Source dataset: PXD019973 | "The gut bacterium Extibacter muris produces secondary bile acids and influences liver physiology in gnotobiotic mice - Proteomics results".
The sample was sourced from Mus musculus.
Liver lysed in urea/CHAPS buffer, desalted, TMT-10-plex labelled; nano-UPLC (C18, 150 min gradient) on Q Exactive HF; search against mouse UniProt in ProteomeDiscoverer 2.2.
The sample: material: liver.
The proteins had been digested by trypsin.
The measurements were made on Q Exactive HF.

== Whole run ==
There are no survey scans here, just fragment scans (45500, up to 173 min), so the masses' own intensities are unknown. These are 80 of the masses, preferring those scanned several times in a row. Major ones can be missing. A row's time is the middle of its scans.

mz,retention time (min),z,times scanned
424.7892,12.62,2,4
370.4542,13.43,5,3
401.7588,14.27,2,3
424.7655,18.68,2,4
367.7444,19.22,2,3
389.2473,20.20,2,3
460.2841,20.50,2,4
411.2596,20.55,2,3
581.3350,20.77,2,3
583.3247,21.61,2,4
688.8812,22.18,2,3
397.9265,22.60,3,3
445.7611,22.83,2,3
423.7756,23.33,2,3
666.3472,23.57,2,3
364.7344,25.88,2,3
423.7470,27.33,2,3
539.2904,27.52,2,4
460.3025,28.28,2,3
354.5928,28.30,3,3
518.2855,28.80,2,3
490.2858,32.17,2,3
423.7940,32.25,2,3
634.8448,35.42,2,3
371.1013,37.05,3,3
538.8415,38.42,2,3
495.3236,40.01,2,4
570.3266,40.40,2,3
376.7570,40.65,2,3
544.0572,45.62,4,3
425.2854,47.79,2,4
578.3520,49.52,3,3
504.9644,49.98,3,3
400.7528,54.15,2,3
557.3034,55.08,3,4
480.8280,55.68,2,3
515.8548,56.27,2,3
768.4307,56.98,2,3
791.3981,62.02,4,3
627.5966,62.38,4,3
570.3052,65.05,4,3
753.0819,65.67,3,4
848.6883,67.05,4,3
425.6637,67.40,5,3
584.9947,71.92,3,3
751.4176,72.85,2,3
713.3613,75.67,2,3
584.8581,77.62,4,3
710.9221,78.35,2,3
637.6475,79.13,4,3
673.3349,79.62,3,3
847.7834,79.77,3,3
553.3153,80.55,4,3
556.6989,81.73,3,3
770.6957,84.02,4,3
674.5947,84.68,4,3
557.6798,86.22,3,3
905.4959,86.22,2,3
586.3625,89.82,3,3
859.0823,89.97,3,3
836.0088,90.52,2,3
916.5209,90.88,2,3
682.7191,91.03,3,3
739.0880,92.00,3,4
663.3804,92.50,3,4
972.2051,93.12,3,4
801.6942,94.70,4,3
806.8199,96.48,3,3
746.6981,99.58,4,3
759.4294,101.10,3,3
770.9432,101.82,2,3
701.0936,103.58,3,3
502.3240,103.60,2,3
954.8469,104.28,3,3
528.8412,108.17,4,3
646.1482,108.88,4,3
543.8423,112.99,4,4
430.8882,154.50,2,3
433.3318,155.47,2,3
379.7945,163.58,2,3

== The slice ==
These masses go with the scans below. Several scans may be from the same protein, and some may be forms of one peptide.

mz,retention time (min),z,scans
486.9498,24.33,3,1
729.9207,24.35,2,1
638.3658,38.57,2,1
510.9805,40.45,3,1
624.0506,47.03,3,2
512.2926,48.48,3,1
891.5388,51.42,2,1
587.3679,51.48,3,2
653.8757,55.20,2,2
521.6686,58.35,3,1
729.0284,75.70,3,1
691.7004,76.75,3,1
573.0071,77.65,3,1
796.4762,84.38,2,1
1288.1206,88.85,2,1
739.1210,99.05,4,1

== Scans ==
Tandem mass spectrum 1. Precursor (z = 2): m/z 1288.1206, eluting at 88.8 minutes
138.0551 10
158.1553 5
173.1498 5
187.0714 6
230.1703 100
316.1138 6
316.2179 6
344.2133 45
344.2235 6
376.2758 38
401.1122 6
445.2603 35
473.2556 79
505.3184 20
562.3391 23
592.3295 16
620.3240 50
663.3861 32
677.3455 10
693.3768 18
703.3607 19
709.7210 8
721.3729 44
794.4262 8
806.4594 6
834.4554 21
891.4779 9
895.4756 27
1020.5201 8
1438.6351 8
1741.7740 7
Ion assignments:
187.0714,internal GE
230.1703,tag ion
316.1138,internal GEE
316.2179,a1
344.2133,b1
376.2758,y1
445.2603,a2
473.2556,b2
505.3184,y2
562.3391,y3
592.3295,a3
620.3240,b3
663.3861,y4
693.3768,a4
703.3607,b4-H2O
721.3729,b4
794.4262,y5
806.4594,a5
834.4554,b5
891.4779,b6
895.4756,y6
1020.5201,b7
1438.6351,b10
1741.7740,y13
Leading candidate: (tmt)-NEFTLGEEC(cam)ELETMTGEK(tmt)
Conf.: 0.99
Other possibilities: none in contention

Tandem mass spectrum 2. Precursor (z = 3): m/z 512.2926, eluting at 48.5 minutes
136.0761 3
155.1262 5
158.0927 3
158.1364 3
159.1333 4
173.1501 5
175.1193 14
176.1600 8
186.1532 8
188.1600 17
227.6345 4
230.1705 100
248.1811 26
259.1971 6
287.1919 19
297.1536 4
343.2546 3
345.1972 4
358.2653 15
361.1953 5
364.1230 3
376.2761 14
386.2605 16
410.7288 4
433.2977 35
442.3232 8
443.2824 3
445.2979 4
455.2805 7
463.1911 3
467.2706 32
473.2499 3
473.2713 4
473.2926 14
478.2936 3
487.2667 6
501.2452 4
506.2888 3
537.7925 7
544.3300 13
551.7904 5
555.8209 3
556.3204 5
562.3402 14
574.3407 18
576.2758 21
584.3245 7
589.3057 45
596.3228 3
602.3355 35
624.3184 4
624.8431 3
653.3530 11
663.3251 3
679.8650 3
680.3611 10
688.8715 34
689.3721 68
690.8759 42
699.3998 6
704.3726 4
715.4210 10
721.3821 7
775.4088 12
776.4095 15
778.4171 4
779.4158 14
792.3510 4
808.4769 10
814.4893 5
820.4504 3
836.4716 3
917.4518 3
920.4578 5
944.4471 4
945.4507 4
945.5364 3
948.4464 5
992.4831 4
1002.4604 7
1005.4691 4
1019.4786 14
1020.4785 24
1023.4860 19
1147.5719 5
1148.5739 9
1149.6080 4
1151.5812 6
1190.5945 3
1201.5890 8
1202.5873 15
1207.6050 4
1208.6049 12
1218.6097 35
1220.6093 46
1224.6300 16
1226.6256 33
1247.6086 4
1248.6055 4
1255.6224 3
Ion assignments: no ion series assigned
Leading candidate: no peptide assigned

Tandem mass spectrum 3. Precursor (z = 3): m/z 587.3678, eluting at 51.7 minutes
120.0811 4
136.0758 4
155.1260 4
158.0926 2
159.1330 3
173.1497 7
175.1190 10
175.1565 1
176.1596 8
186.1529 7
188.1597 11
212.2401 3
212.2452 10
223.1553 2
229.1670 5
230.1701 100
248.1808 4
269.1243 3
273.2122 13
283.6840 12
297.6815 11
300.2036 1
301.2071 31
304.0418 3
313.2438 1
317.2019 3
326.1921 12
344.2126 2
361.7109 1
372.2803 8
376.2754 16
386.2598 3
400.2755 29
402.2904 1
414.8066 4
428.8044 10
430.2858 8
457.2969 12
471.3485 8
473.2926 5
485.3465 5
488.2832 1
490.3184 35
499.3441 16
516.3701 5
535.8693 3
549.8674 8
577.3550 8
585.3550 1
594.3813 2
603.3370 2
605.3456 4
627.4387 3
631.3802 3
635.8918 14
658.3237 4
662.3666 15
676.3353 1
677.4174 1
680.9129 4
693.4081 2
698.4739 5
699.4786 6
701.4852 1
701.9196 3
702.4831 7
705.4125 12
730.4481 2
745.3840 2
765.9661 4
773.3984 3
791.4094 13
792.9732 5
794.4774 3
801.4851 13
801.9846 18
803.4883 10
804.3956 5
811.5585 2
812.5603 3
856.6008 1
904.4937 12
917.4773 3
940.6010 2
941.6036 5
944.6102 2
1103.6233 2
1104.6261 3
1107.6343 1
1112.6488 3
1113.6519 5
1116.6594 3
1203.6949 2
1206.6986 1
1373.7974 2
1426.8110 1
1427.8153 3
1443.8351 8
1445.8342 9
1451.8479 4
Ion assignments:
230.1701,tag ion
273.2122,a1
301.2071,b1
372.2803,a2
376.2754,y1
400.2755,b2
428.8044,b4++
471.3485,a3
473.2926,y2-NH3
485.3465,b5++
490.3184,y2
499.3441,b3
549.8674,b6++
605.3456,y3
631.3802,y7++
635.8918,b8++
662.3666,y4
680.9129,y8++
730.4481,y9++
773.3984,y5-H2O
791.4094,y5
856.6008,b4
904.4937,y6
Leading candidate: (tmt)-AVVK(tmt)LEGDNK(tmt)
Conf.: 0.99
Other possibilities: none in contention

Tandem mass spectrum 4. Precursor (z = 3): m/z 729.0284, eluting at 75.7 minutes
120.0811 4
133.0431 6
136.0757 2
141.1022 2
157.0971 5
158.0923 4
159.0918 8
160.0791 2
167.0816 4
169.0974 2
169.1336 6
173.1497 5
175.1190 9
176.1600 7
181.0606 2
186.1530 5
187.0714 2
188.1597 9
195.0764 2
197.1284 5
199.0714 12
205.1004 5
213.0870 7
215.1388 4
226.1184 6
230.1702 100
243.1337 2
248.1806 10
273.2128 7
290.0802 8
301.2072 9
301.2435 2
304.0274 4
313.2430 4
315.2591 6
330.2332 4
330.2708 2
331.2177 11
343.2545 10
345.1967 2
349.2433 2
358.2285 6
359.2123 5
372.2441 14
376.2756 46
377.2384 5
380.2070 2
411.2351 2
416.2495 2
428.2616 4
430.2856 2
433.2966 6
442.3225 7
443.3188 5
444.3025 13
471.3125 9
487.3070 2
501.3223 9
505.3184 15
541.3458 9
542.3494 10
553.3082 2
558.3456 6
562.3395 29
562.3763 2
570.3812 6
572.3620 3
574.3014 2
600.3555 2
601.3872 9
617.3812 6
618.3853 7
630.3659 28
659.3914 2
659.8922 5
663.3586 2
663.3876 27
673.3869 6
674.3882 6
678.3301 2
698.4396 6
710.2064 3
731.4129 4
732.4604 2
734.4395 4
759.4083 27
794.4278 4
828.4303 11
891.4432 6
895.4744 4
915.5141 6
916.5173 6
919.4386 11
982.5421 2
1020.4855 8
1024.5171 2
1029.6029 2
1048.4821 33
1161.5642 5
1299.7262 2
Against scan 1, the neutral mass is about 390.16 Da lighter. Shared peaks include that scan's y1, y2, y3, y4, y5 and y6. Moved by the same mass: that scan's b4 to 331.2177 (b1 here), b5 to 444.3025 (b2 here), b6 to 501.3223 (b3 here), b7 to 630.3659 (b4 here), b10 to 1048.4821 (b7 here).
Ion assignments:
133.0431,imm. C(cam)
230.1702,tag ion
331.2177,b1
376.2756,y1
444.3025,b2
487.3070,y2-H2O
501.3223,b3
505.3184,y2
562.3395,y3
630.3659,b4
663.3876,y4
731.4129,a5
759.4083,b5
794.4278,y5
891.4432,a6
895.4744,y6
919.4386,b6
1020.4855,a7
1024.5171,y7
1048.4821,b7
1161.5642,b8
Leading candidate: (tmt)-TLGEEC(cam)ELETMTGEK(tmt)
Conf.: 0.99
Other possibilities: none in contention

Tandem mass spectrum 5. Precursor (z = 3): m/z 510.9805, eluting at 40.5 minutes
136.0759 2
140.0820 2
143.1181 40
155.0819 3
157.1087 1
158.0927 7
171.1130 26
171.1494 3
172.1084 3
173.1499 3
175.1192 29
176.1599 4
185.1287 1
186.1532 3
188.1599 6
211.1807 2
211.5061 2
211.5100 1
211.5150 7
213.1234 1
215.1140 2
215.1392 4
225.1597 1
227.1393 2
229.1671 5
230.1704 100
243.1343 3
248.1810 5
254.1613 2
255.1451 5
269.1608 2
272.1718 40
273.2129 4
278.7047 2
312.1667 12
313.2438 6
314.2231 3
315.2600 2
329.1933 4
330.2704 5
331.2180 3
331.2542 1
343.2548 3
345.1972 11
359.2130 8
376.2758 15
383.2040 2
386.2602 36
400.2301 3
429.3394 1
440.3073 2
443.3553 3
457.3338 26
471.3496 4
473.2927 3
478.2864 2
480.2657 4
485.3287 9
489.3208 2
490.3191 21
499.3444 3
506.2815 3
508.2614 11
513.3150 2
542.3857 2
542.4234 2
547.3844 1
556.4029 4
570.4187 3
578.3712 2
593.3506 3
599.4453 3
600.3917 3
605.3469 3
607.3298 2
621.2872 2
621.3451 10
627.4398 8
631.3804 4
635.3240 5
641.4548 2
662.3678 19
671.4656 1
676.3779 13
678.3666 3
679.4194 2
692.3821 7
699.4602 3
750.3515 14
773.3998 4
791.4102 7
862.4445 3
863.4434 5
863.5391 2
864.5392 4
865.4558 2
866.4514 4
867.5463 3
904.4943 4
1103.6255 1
Compared with scan 3, the neutral mass is about 229.16 Da lighter. Shared peaks include that scan's y1, y2, y3, y4, y5, y6 and y7++. Shifted by that mass, divided by the ion's charge: scan 3's b2 to 171.1130, b4 to 627.4398, b4++ to 314.2231.
Ion assignments:
143.1181,a2
171.1130,b2
230.1704,tag ion
314.2231,b4++
376.2758,y1
473.2927,y2-NH3
490.3191,y2
556.4029,internal VVK(tmt)
570.4187,internal VK(tmt)L
599.4453,a4
600.3917,internal K(tmt)LE
605.3469,y3
627.4398,b4
631.3804,y7++
662.3678,y4
699.4602,internal VK(tmt)LE
773.3998,y5-H2O
791.4102,y5
904.4943,y6
Leading candidate: AVVK(tmt)LEGDNK(tmt)
Conf.: 0.99
Other possibilities: none in contention

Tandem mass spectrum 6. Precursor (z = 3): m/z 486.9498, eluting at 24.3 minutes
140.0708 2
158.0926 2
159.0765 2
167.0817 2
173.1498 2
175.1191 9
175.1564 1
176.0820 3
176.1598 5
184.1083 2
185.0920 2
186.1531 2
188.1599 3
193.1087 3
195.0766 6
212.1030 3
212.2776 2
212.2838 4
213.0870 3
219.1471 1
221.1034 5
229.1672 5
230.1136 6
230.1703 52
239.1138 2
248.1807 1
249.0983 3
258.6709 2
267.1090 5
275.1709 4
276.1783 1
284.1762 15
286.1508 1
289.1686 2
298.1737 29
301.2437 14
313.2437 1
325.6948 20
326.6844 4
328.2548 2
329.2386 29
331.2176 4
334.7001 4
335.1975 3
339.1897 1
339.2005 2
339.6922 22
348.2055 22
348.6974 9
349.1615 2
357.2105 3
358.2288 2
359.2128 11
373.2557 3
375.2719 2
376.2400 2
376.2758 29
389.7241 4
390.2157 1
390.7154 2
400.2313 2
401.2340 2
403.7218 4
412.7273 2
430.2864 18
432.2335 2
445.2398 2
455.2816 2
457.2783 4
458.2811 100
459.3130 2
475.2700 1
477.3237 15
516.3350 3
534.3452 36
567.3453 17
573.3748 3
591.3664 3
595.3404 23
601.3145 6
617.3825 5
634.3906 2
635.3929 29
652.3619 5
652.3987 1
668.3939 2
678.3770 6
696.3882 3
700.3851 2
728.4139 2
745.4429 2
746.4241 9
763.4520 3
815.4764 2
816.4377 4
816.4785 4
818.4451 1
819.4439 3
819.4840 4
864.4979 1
Ion assignments:
159.0765,internal TG
212.1030,internal TQ-H2O
221.1034,internal HT-H2O
230.1136,internal TQ
230.1703,tag ion
239.1138,internal HT
249.0983,internal EH-H2O
258.6709,y3-H2O++
267.1090,internal EH
289.1686,b3-H2O++
298.1737,b3++
301.2437,a1
329.2386,b1
339.6922,b4-H2O++
348.6974,b4++
376.2758,y1
403.7218,b5-H2O++
412.7273,b5++
430.2864,a2
458.2811,b2
459.3130,y2-H2O
477.3237,y2
516.3350,y3-H2O
534.3452,y3
567.3453,a3
595.3404,b3
617.3825,y4-H2O
635.3929,y4
668.3939,a4
678.3770,b4-H2O
696.3882,b4
745.4429,y5-H2O
746.4241,y5-NH3
763.4520,y5
864.4979,y6
Leading candidate: (tmt)-VEHTQTGTK(tmt)
Conf.: 0.99
Other possibilities: none in contention

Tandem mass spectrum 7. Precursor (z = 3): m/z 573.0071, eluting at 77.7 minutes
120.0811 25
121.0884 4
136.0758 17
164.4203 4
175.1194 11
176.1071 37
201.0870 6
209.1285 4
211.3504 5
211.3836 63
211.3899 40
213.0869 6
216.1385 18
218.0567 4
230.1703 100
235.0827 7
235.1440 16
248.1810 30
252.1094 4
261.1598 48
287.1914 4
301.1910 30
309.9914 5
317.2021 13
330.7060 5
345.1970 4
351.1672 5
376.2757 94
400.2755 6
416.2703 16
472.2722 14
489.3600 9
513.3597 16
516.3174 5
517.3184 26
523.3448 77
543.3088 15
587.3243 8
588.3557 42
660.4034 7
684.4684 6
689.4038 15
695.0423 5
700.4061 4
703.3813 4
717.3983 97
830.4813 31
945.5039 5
Ion assignments:
120.0811,imm. F
201.0870,internal AE
230.1703,tag ion
252.1094,internal NH
317.2021,b1
330.7060,y3++
376.2757,y1
416.2703,b2
517.3184,b3
523.3448,y2
588.3557,b4
660.4034,y3
689.4038,a5
717.3983,b5
830.4813,b6
Leading candidate: (tmt)-SVTAELLNHFK(tmt)
Conf.: 0.99
Other possibilities: none in contention

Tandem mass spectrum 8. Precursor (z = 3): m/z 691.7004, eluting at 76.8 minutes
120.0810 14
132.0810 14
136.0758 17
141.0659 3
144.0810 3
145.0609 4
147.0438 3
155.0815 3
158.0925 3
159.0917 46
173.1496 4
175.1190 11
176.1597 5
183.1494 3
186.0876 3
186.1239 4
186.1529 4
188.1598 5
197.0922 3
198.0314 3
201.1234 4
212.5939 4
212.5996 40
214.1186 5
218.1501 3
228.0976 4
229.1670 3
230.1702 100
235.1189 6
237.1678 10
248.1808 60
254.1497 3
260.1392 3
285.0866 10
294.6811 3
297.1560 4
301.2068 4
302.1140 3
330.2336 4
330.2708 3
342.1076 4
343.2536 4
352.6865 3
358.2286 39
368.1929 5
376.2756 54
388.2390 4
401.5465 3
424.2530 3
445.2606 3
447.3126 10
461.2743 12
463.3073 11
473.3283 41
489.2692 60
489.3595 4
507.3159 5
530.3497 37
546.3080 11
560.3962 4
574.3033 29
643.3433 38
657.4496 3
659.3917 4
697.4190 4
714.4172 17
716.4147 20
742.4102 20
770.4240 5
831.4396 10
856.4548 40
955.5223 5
Ion assignments:
155.0815,internal PG
159.0917,imm. W
186.1239,internal VN-CO
201.1234,internal VT
214.1186,internal VN
230.1702,tag ion
237.1678,y2++
254.1497,internal PGV
302.1140,internal WD
330.2336,a1
358.2286,b1
368.1929,internal PGVN
376.2756,y1
461.2743,a2
473.3283,y2
489.2692,b2
530.3497,y3
643.3433,b4
659.3917,y4
714.4172,a5
716.4147,y5
742.4102,b5
831.4396,y6
856.4548,b6
955.5223,b7
Leading candidate: (tmt)-QMPGVNVTWDGEGPK(tmt)
Conf.: 0.99
Other possibilities: none in contention

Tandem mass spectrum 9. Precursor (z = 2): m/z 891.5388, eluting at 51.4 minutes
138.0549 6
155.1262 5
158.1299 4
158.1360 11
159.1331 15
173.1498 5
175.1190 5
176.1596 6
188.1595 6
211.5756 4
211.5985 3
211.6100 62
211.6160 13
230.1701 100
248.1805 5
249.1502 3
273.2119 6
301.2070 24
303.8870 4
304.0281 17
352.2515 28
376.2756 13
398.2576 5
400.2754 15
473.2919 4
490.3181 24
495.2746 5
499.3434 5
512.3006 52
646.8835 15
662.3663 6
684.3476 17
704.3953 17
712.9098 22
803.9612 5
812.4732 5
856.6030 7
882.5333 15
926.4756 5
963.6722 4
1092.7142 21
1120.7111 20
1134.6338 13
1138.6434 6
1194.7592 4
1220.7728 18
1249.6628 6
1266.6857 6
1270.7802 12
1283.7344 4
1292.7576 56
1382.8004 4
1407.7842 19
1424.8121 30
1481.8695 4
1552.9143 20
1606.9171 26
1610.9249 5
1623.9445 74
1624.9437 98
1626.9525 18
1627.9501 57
Against scan 3, the neutral mass is about 21.98 Da heavier. Shared peaks include scan 3's b1, b2, b3, b4, y1, y2 and y4. Moved by the same mass, divided by the ion's charge: that scan's b8++ to 646.8835, y6 to 926.4756.
Ion assignments:
230.1701,tag ion
273.2119,a1
301.2070,b1
376.2756,y1
400.2754,b2
473.2919,y2-NH3
490.3181,y2
499.3434,b3
646.8835,b8++
662.3663,y4
856.6030,b4
882.5333,parent-H2O++
926.4756,y6
1092.7142,a6
1120.7111,b6
1283.7344,y7
1292.7576,b8
1382.8004,y8
1481.8695,y9
Leading candidate: (tmt)-AVVK(tmt)LEGDNK(tmt) with a sodium ion in place of a proton (+21.982 Da); the site is not settled
Conf.: 0.90
Other possibilities: none in contention

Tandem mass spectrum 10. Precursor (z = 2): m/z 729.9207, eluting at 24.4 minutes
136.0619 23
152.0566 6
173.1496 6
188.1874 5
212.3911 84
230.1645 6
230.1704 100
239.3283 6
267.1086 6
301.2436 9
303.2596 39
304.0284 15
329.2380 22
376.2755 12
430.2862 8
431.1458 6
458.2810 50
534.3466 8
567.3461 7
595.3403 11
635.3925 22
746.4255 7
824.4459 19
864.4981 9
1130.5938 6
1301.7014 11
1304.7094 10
Same neutral mass as scan 6, at another charge and at about the same time. Recurring here: that scan's b1, b2, b3, y1, y3, y4 and y6.
Ion assignments:
230.1704,tag ion
301.2436,a1
329.2380,b1
376.2755,y1
430.2862,a2
458.2810,b2
534.3466,y3
567.3461,a3
595.3403,b3
635.3925,y4
746.4255,y5-NH3
824.4459,b5
864.4981,y6
1130.5938,y8
Leading candidate: (tmt)-VEHTQTGTK(tmt)
Conf.: 0.99
Other possibilities: none in contention

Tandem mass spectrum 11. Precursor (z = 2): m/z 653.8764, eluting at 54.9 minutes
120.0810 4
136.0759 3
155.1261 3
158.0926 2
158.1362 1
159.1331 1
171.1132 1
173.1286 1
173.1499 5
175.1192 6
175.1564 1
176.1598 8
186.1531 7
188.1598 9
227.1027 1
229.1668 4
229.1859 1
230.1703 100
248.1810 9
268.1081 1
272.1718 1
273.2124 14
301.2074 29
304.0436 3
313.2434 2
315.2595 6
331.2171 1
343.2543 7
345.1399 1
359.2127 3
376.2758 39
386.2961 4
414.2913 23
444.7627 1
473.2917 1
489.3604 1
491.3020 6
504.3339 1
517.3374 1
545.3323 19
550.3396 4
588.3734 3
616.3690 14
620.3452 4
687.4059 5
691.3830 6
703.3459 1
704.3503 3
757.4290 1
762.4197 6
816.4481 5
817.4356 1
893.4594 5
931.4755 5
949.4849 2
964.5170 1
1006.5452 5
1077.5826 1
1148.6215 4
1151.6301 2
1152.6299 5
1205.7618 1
Ion assignments:
230.1703,tag ion
273.2124,a1
301.2074,b1
376.2758,y1
386.2961,a2
414.2913,b2
473.2917,y2-H2O
491.3020,y2
517.3374,a3
545.3323,b3
588.3734,a4
616.3690,b4
620.3452,y3
687.4059,b5
691.3830,y4
762.4197,y5
816.4481,b6
893.4594,y6
931.4755,b7
1006.5452,y7
Leading candidate: (tmt)-ALMAAEDK(tmt)
Conf.: 0.99
Other possibilities: none in contention

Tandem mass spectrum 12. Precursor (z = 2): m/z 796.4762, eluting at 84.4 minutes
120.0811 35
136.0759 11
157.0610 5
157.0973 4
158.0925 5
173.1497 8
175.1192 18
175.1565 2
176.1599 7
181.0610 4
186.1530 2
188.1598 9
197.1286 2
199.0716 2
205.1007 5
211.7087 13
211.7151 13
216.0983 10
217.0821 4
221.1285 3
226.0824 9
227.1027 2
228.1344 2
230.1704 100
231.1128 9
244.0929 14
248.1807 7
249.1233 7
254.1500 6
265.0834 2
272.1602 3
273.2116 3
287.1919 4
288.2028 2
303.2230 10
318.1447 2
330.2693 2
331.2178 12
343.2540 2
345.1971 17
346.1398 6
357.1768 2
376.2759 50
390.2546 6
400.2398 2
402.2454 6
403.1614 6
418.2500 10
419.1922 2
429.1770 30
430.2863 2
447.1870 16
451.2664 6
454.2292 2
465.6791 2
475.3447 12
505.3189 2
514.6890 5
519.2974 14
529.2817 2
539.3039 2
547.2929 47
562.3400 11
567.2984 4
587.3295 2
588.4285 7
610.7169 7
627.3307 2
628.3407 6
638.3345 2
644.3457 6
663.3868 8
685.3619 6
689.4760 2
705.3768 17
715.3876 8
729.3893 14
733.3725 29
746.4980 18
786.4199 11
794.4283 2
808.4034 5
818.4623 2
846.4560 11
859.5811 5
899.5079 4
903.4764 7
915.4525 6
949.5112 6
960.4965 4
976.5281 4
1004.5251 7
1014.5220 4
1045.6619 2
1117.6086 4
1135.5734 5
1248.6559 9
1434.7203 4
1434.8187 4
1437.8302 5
Ion assignments:
230.1704,tag ion
254.1500,internal IGT-H2O
272.1602,internal IGT
303.2230,a1
331.2178,b1
376.2759,y1
390.2546,a2
400.2398,b2-H2O
403.1614,internal SEW
418.2500,b2
475.3447,y2
519.2974,a3
529.2817,b3-H2O
547.2929,b3
588.4285,y3
689.4760,y4
705.3768,a4
733.3725,b4
746.4980,y5
818.4623,a5
846.4560,b5
859.5811,y6
903.4764,b6
976.5281,a7
1004.5251,b7
1045.6619,y7
1117.6086,b8
Leading candidate: (tmt)-TSEWIGTLVK(tmt)
Conf.: 0.99
Other possibilities: none in contention
Probably co-isolated: (tmt)-DLGEAALNEYLR (2+, m/z 796.93): y1 175.1192, y2 288.2028, y3 451.2664, b4 644.3457, b5 715.3876, b6 786.4199, b7 899.5079, y8 949.5112, y10 1135.5734, y11 1248.6559

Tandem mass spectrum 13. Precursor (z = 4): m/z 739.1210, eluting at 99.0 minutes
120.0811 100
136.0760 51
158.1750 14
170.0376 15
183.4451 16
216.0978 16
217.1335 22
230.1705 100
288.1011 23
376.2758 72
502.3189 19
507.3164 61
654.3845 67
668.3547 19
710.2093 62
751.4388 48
Ion assignments:
120.0811,imm. F
136.0760,imm. Y
216.0978,internal QS
230.1705,tag ion
288.1011,b2
376.2758,y1
502.3189,internal SGK(tmt)
507.3164,y2
654.3845,y3
751.4388,y4
Leading candidate: (ac)-MNFSGK(tmt)YQLQSQENFEPFMK(tmt)
Conf.: 0.90
Other possibilities: none in contention

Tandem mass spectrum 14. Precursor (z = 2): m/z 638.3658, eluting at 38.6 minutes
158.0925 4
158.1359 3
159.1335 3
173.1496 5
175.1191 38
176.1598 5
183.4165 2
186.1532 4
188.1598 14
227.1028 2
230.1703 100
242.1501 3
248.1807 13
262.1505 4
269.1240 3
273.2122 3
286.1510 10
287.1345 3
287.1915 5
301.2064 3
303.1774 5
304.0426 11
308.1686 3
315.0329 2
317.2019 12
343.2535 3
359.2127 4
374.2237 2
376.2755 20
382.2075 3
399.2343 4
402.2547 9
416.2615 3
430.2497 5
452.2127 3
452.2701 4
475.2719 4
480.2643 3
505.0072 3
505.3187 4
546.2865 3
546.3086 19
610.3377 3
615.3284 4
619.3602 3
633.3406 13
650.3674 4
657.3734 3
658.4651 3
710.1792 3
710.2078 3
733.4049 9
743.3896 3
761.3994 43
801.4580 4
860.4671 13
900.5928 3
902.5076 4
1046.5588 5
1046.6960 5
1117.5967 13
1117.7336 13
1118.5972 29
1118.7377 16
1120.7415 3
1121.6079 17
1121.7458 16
Ion assignments:
158.0925,y1-NH3
175.1191,y1
230.1703,tag ion
269.1240,internal ASQ-H2O
286.1510,y2-NH3
287.1345,internal ASQ
287.1915,b1
303.1774,y2
374.2237,b2
399.2343,y3-NH3
416.2615,y3
475.2719,b3
546.3086,b4
615.3284,b5-H2O
633.3406,b5
733.4049,a6
743.3896,b6-H2O
761.3994,b6
801.4580,y7
860.4671,b7
902.5076,y8
Leading candidate: (tmt)-GSTASQVLQR
Conf.: 0.99
Other possibilities: none in contention

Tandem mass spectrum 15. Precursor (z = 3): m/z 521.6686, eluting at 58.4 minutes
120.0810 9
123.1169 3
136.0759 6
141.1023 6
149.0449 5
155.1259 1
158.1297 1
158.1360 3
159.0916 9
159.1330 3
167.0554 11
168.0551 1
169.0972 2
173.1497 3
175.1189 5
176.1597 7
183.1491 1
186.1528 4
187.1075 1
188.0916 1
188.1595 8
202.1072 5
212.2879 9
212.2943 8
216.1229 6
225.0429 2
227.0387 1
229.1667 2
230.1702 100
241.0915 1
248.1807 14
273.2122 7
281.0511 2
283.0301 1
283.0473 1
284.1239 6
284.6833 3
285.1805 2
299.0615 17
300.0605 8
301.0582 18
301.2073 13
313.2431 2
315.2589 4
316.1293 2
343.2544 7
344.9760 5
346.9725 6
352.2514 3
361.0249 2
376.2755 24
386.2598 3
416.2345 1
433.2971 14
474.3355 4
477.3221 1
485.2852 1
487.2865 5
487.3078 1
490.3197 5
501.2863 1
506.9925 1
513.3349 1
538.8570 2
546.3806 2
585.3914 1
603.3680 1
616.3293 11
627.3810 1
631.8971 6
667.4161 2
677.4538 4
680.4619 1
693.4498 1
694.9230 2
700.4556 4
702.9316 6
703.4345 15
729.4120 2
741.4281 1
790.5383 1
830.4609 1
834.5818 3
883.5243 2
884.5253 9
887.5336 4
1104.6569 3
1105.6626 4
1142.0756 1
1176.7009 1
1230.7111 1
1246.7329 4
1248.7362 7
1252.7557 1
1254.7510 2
Ion assignments:
159.0916,imm. W
230.1702,tag ion
273.2122,a1
301.2073,b1
376.2755,y1
474.3355,y4++
487.2865,b2
538.8570,y5++
616.3293,b3
631.8971,y6++
729.4120,b4
830.4609,b5
834.5818,y3
Leading candidate: (tmt)-AWEITK(tmt)K(tmt)
Conf.: 0.99
Other possibilities: none in contention

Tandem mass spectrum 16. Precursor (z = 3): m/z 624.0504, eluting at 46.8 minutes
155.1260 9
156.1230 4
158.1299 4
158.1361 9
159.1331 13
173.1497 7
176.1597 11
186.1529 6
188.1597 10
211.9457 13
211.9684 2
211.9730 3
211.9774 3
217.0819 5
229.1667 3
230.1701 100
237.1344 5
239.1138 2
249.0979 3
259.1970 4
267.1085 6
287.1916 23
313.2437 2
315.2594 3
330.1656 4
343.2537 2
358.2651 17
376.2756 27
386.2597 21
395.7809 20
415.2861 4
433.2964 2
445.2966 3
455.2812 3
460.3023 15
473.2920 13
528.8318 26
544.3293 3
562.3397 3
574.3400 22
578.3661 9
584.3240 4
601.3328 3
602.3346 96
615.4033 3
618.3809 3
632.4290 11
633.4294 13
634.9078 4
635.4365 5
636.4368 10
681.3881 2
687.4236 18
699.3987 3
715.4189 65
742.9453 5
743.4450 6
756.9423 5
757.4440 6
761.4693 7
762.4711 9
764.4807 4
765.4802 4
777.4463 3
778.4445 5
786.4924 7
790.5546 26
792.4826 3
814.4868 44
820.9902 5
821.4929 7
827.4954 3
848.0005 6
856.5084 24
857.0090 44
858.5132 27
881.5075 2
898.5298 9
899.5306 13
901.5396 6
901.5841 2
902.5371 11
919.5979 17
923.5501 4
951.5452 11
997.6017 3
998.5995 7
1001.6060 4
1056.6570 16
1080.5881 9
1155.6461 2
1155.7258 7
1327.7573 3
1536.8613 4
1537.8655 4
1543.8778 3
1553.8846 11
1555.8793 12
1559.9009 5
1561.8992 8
Ion assignments:
217.0819,internal SE
230.1701,tag ion
237.1344,internal VH
239.1138,internal HE-CO
249.0979,internal HE-H2O
259.1970,a1
267.1085,internal HE
287.1916,b1
330.1656,internal SEI
358.2651,a2
376.2756,y1
386.2597,b2
395.7809,y3++
415.2861,internal GK(tmt)
445.2966,a3
455.2812,b3-H2O
460.3023,y4++
473.2920,b3
528.8318,y5++
544.3293,internal EGK(tmt)
574.3400,a4
578.3661,y6++
584.3240,b4-H2O
602.3346,b4
618.3809,parent-NH3+++
634.9078,y7++
681.3881,internal HEGK(tmt)
687.4236,a5
715.4189,b5
742.9453,y9++
743.4450,y9++ 13C
786.4924,a6
790.5546,y3
792.4826,y10++
814.4868,b6
901.5841,y4-H2O
919.5979,y4
923.5501,a7
951.5452,b7
1056.6570,y5
1080.5881,b8
1155.7258,y6
Leading candidate: (tmt)-GVSEIVHEGK(tmt)K(tmt)
Conf.: 0.99
Other possibilities: none in contention

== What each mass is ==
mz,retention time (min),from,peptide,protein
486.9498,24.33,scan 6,(tmt)-VEHTQTGTK(tmt),Pygl
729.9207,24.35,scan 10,(tmt)-VEHTQTGTK(tmt),Pygl
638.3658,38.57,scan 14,(tmt)-GSTASQVLQR,Slc25a3
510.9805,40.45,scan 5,AVVK(tmt)LEGDNK(tmt),Fabp1
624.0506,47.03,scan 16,(tmt)-GVSEIVHEGK(tmt)K(tmt),Fabp1
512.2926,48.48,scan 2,unknown,-
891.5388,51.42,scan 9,(tmt)-AVVK(tmt)LEGDNK(tmt) with a sodium ion in place of a proton (+21.982 Da) (unlocalised),Fabp1
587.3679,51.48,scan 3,(tmt)-AVVK(tmt)LEGDNK(tmt),Fabp1
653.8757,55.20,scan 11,(tmt)-ALMAAEDK(tmt),Tpm1
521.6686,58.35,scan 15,(tmt)-AWEITK(tmt)K(tmt),Pygl (or a close relative)
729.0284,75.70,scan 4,(tmt)-TLGEEC(cam)ELETMTGEK(tmt),Fabp1
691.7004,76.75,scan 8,(tmt)-QMPGVNVTWDGEGPK(tmt),Pdhx
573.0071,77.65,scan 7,(tmt)-SVTAELLNHFK(tmt),Pcyt2
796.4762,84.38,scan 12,(tmt)-TSEWIGTLVK(tmt),Hsd3b5
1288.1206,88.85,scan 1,(tmt)-NEFTLGEEC(cam)ELETMTGEK(tmt),Fabp1
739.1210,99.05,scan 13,(ac)-MNFSGK(tmt)YQLQSQENFEPFMK(tmt),Fabp1

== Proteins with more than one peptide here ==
- Scans 1, 3, 4, 5, 9, 13 and 16: 5 peptides of Fatty acid-binding protein, liver (Fabp1, P12710). These scans cover residues 1-20, 37-47, 61-78 and 81-90 of its 127 residues.
- Scans 6, 10 and 15: 2 peptides of Glycogen phosphorylase, liver form (Pygl, Q9ET01). These scans cover residues 207-215 and 365-371 of its 850 residues. 1 of the peptides could also come from a close relative.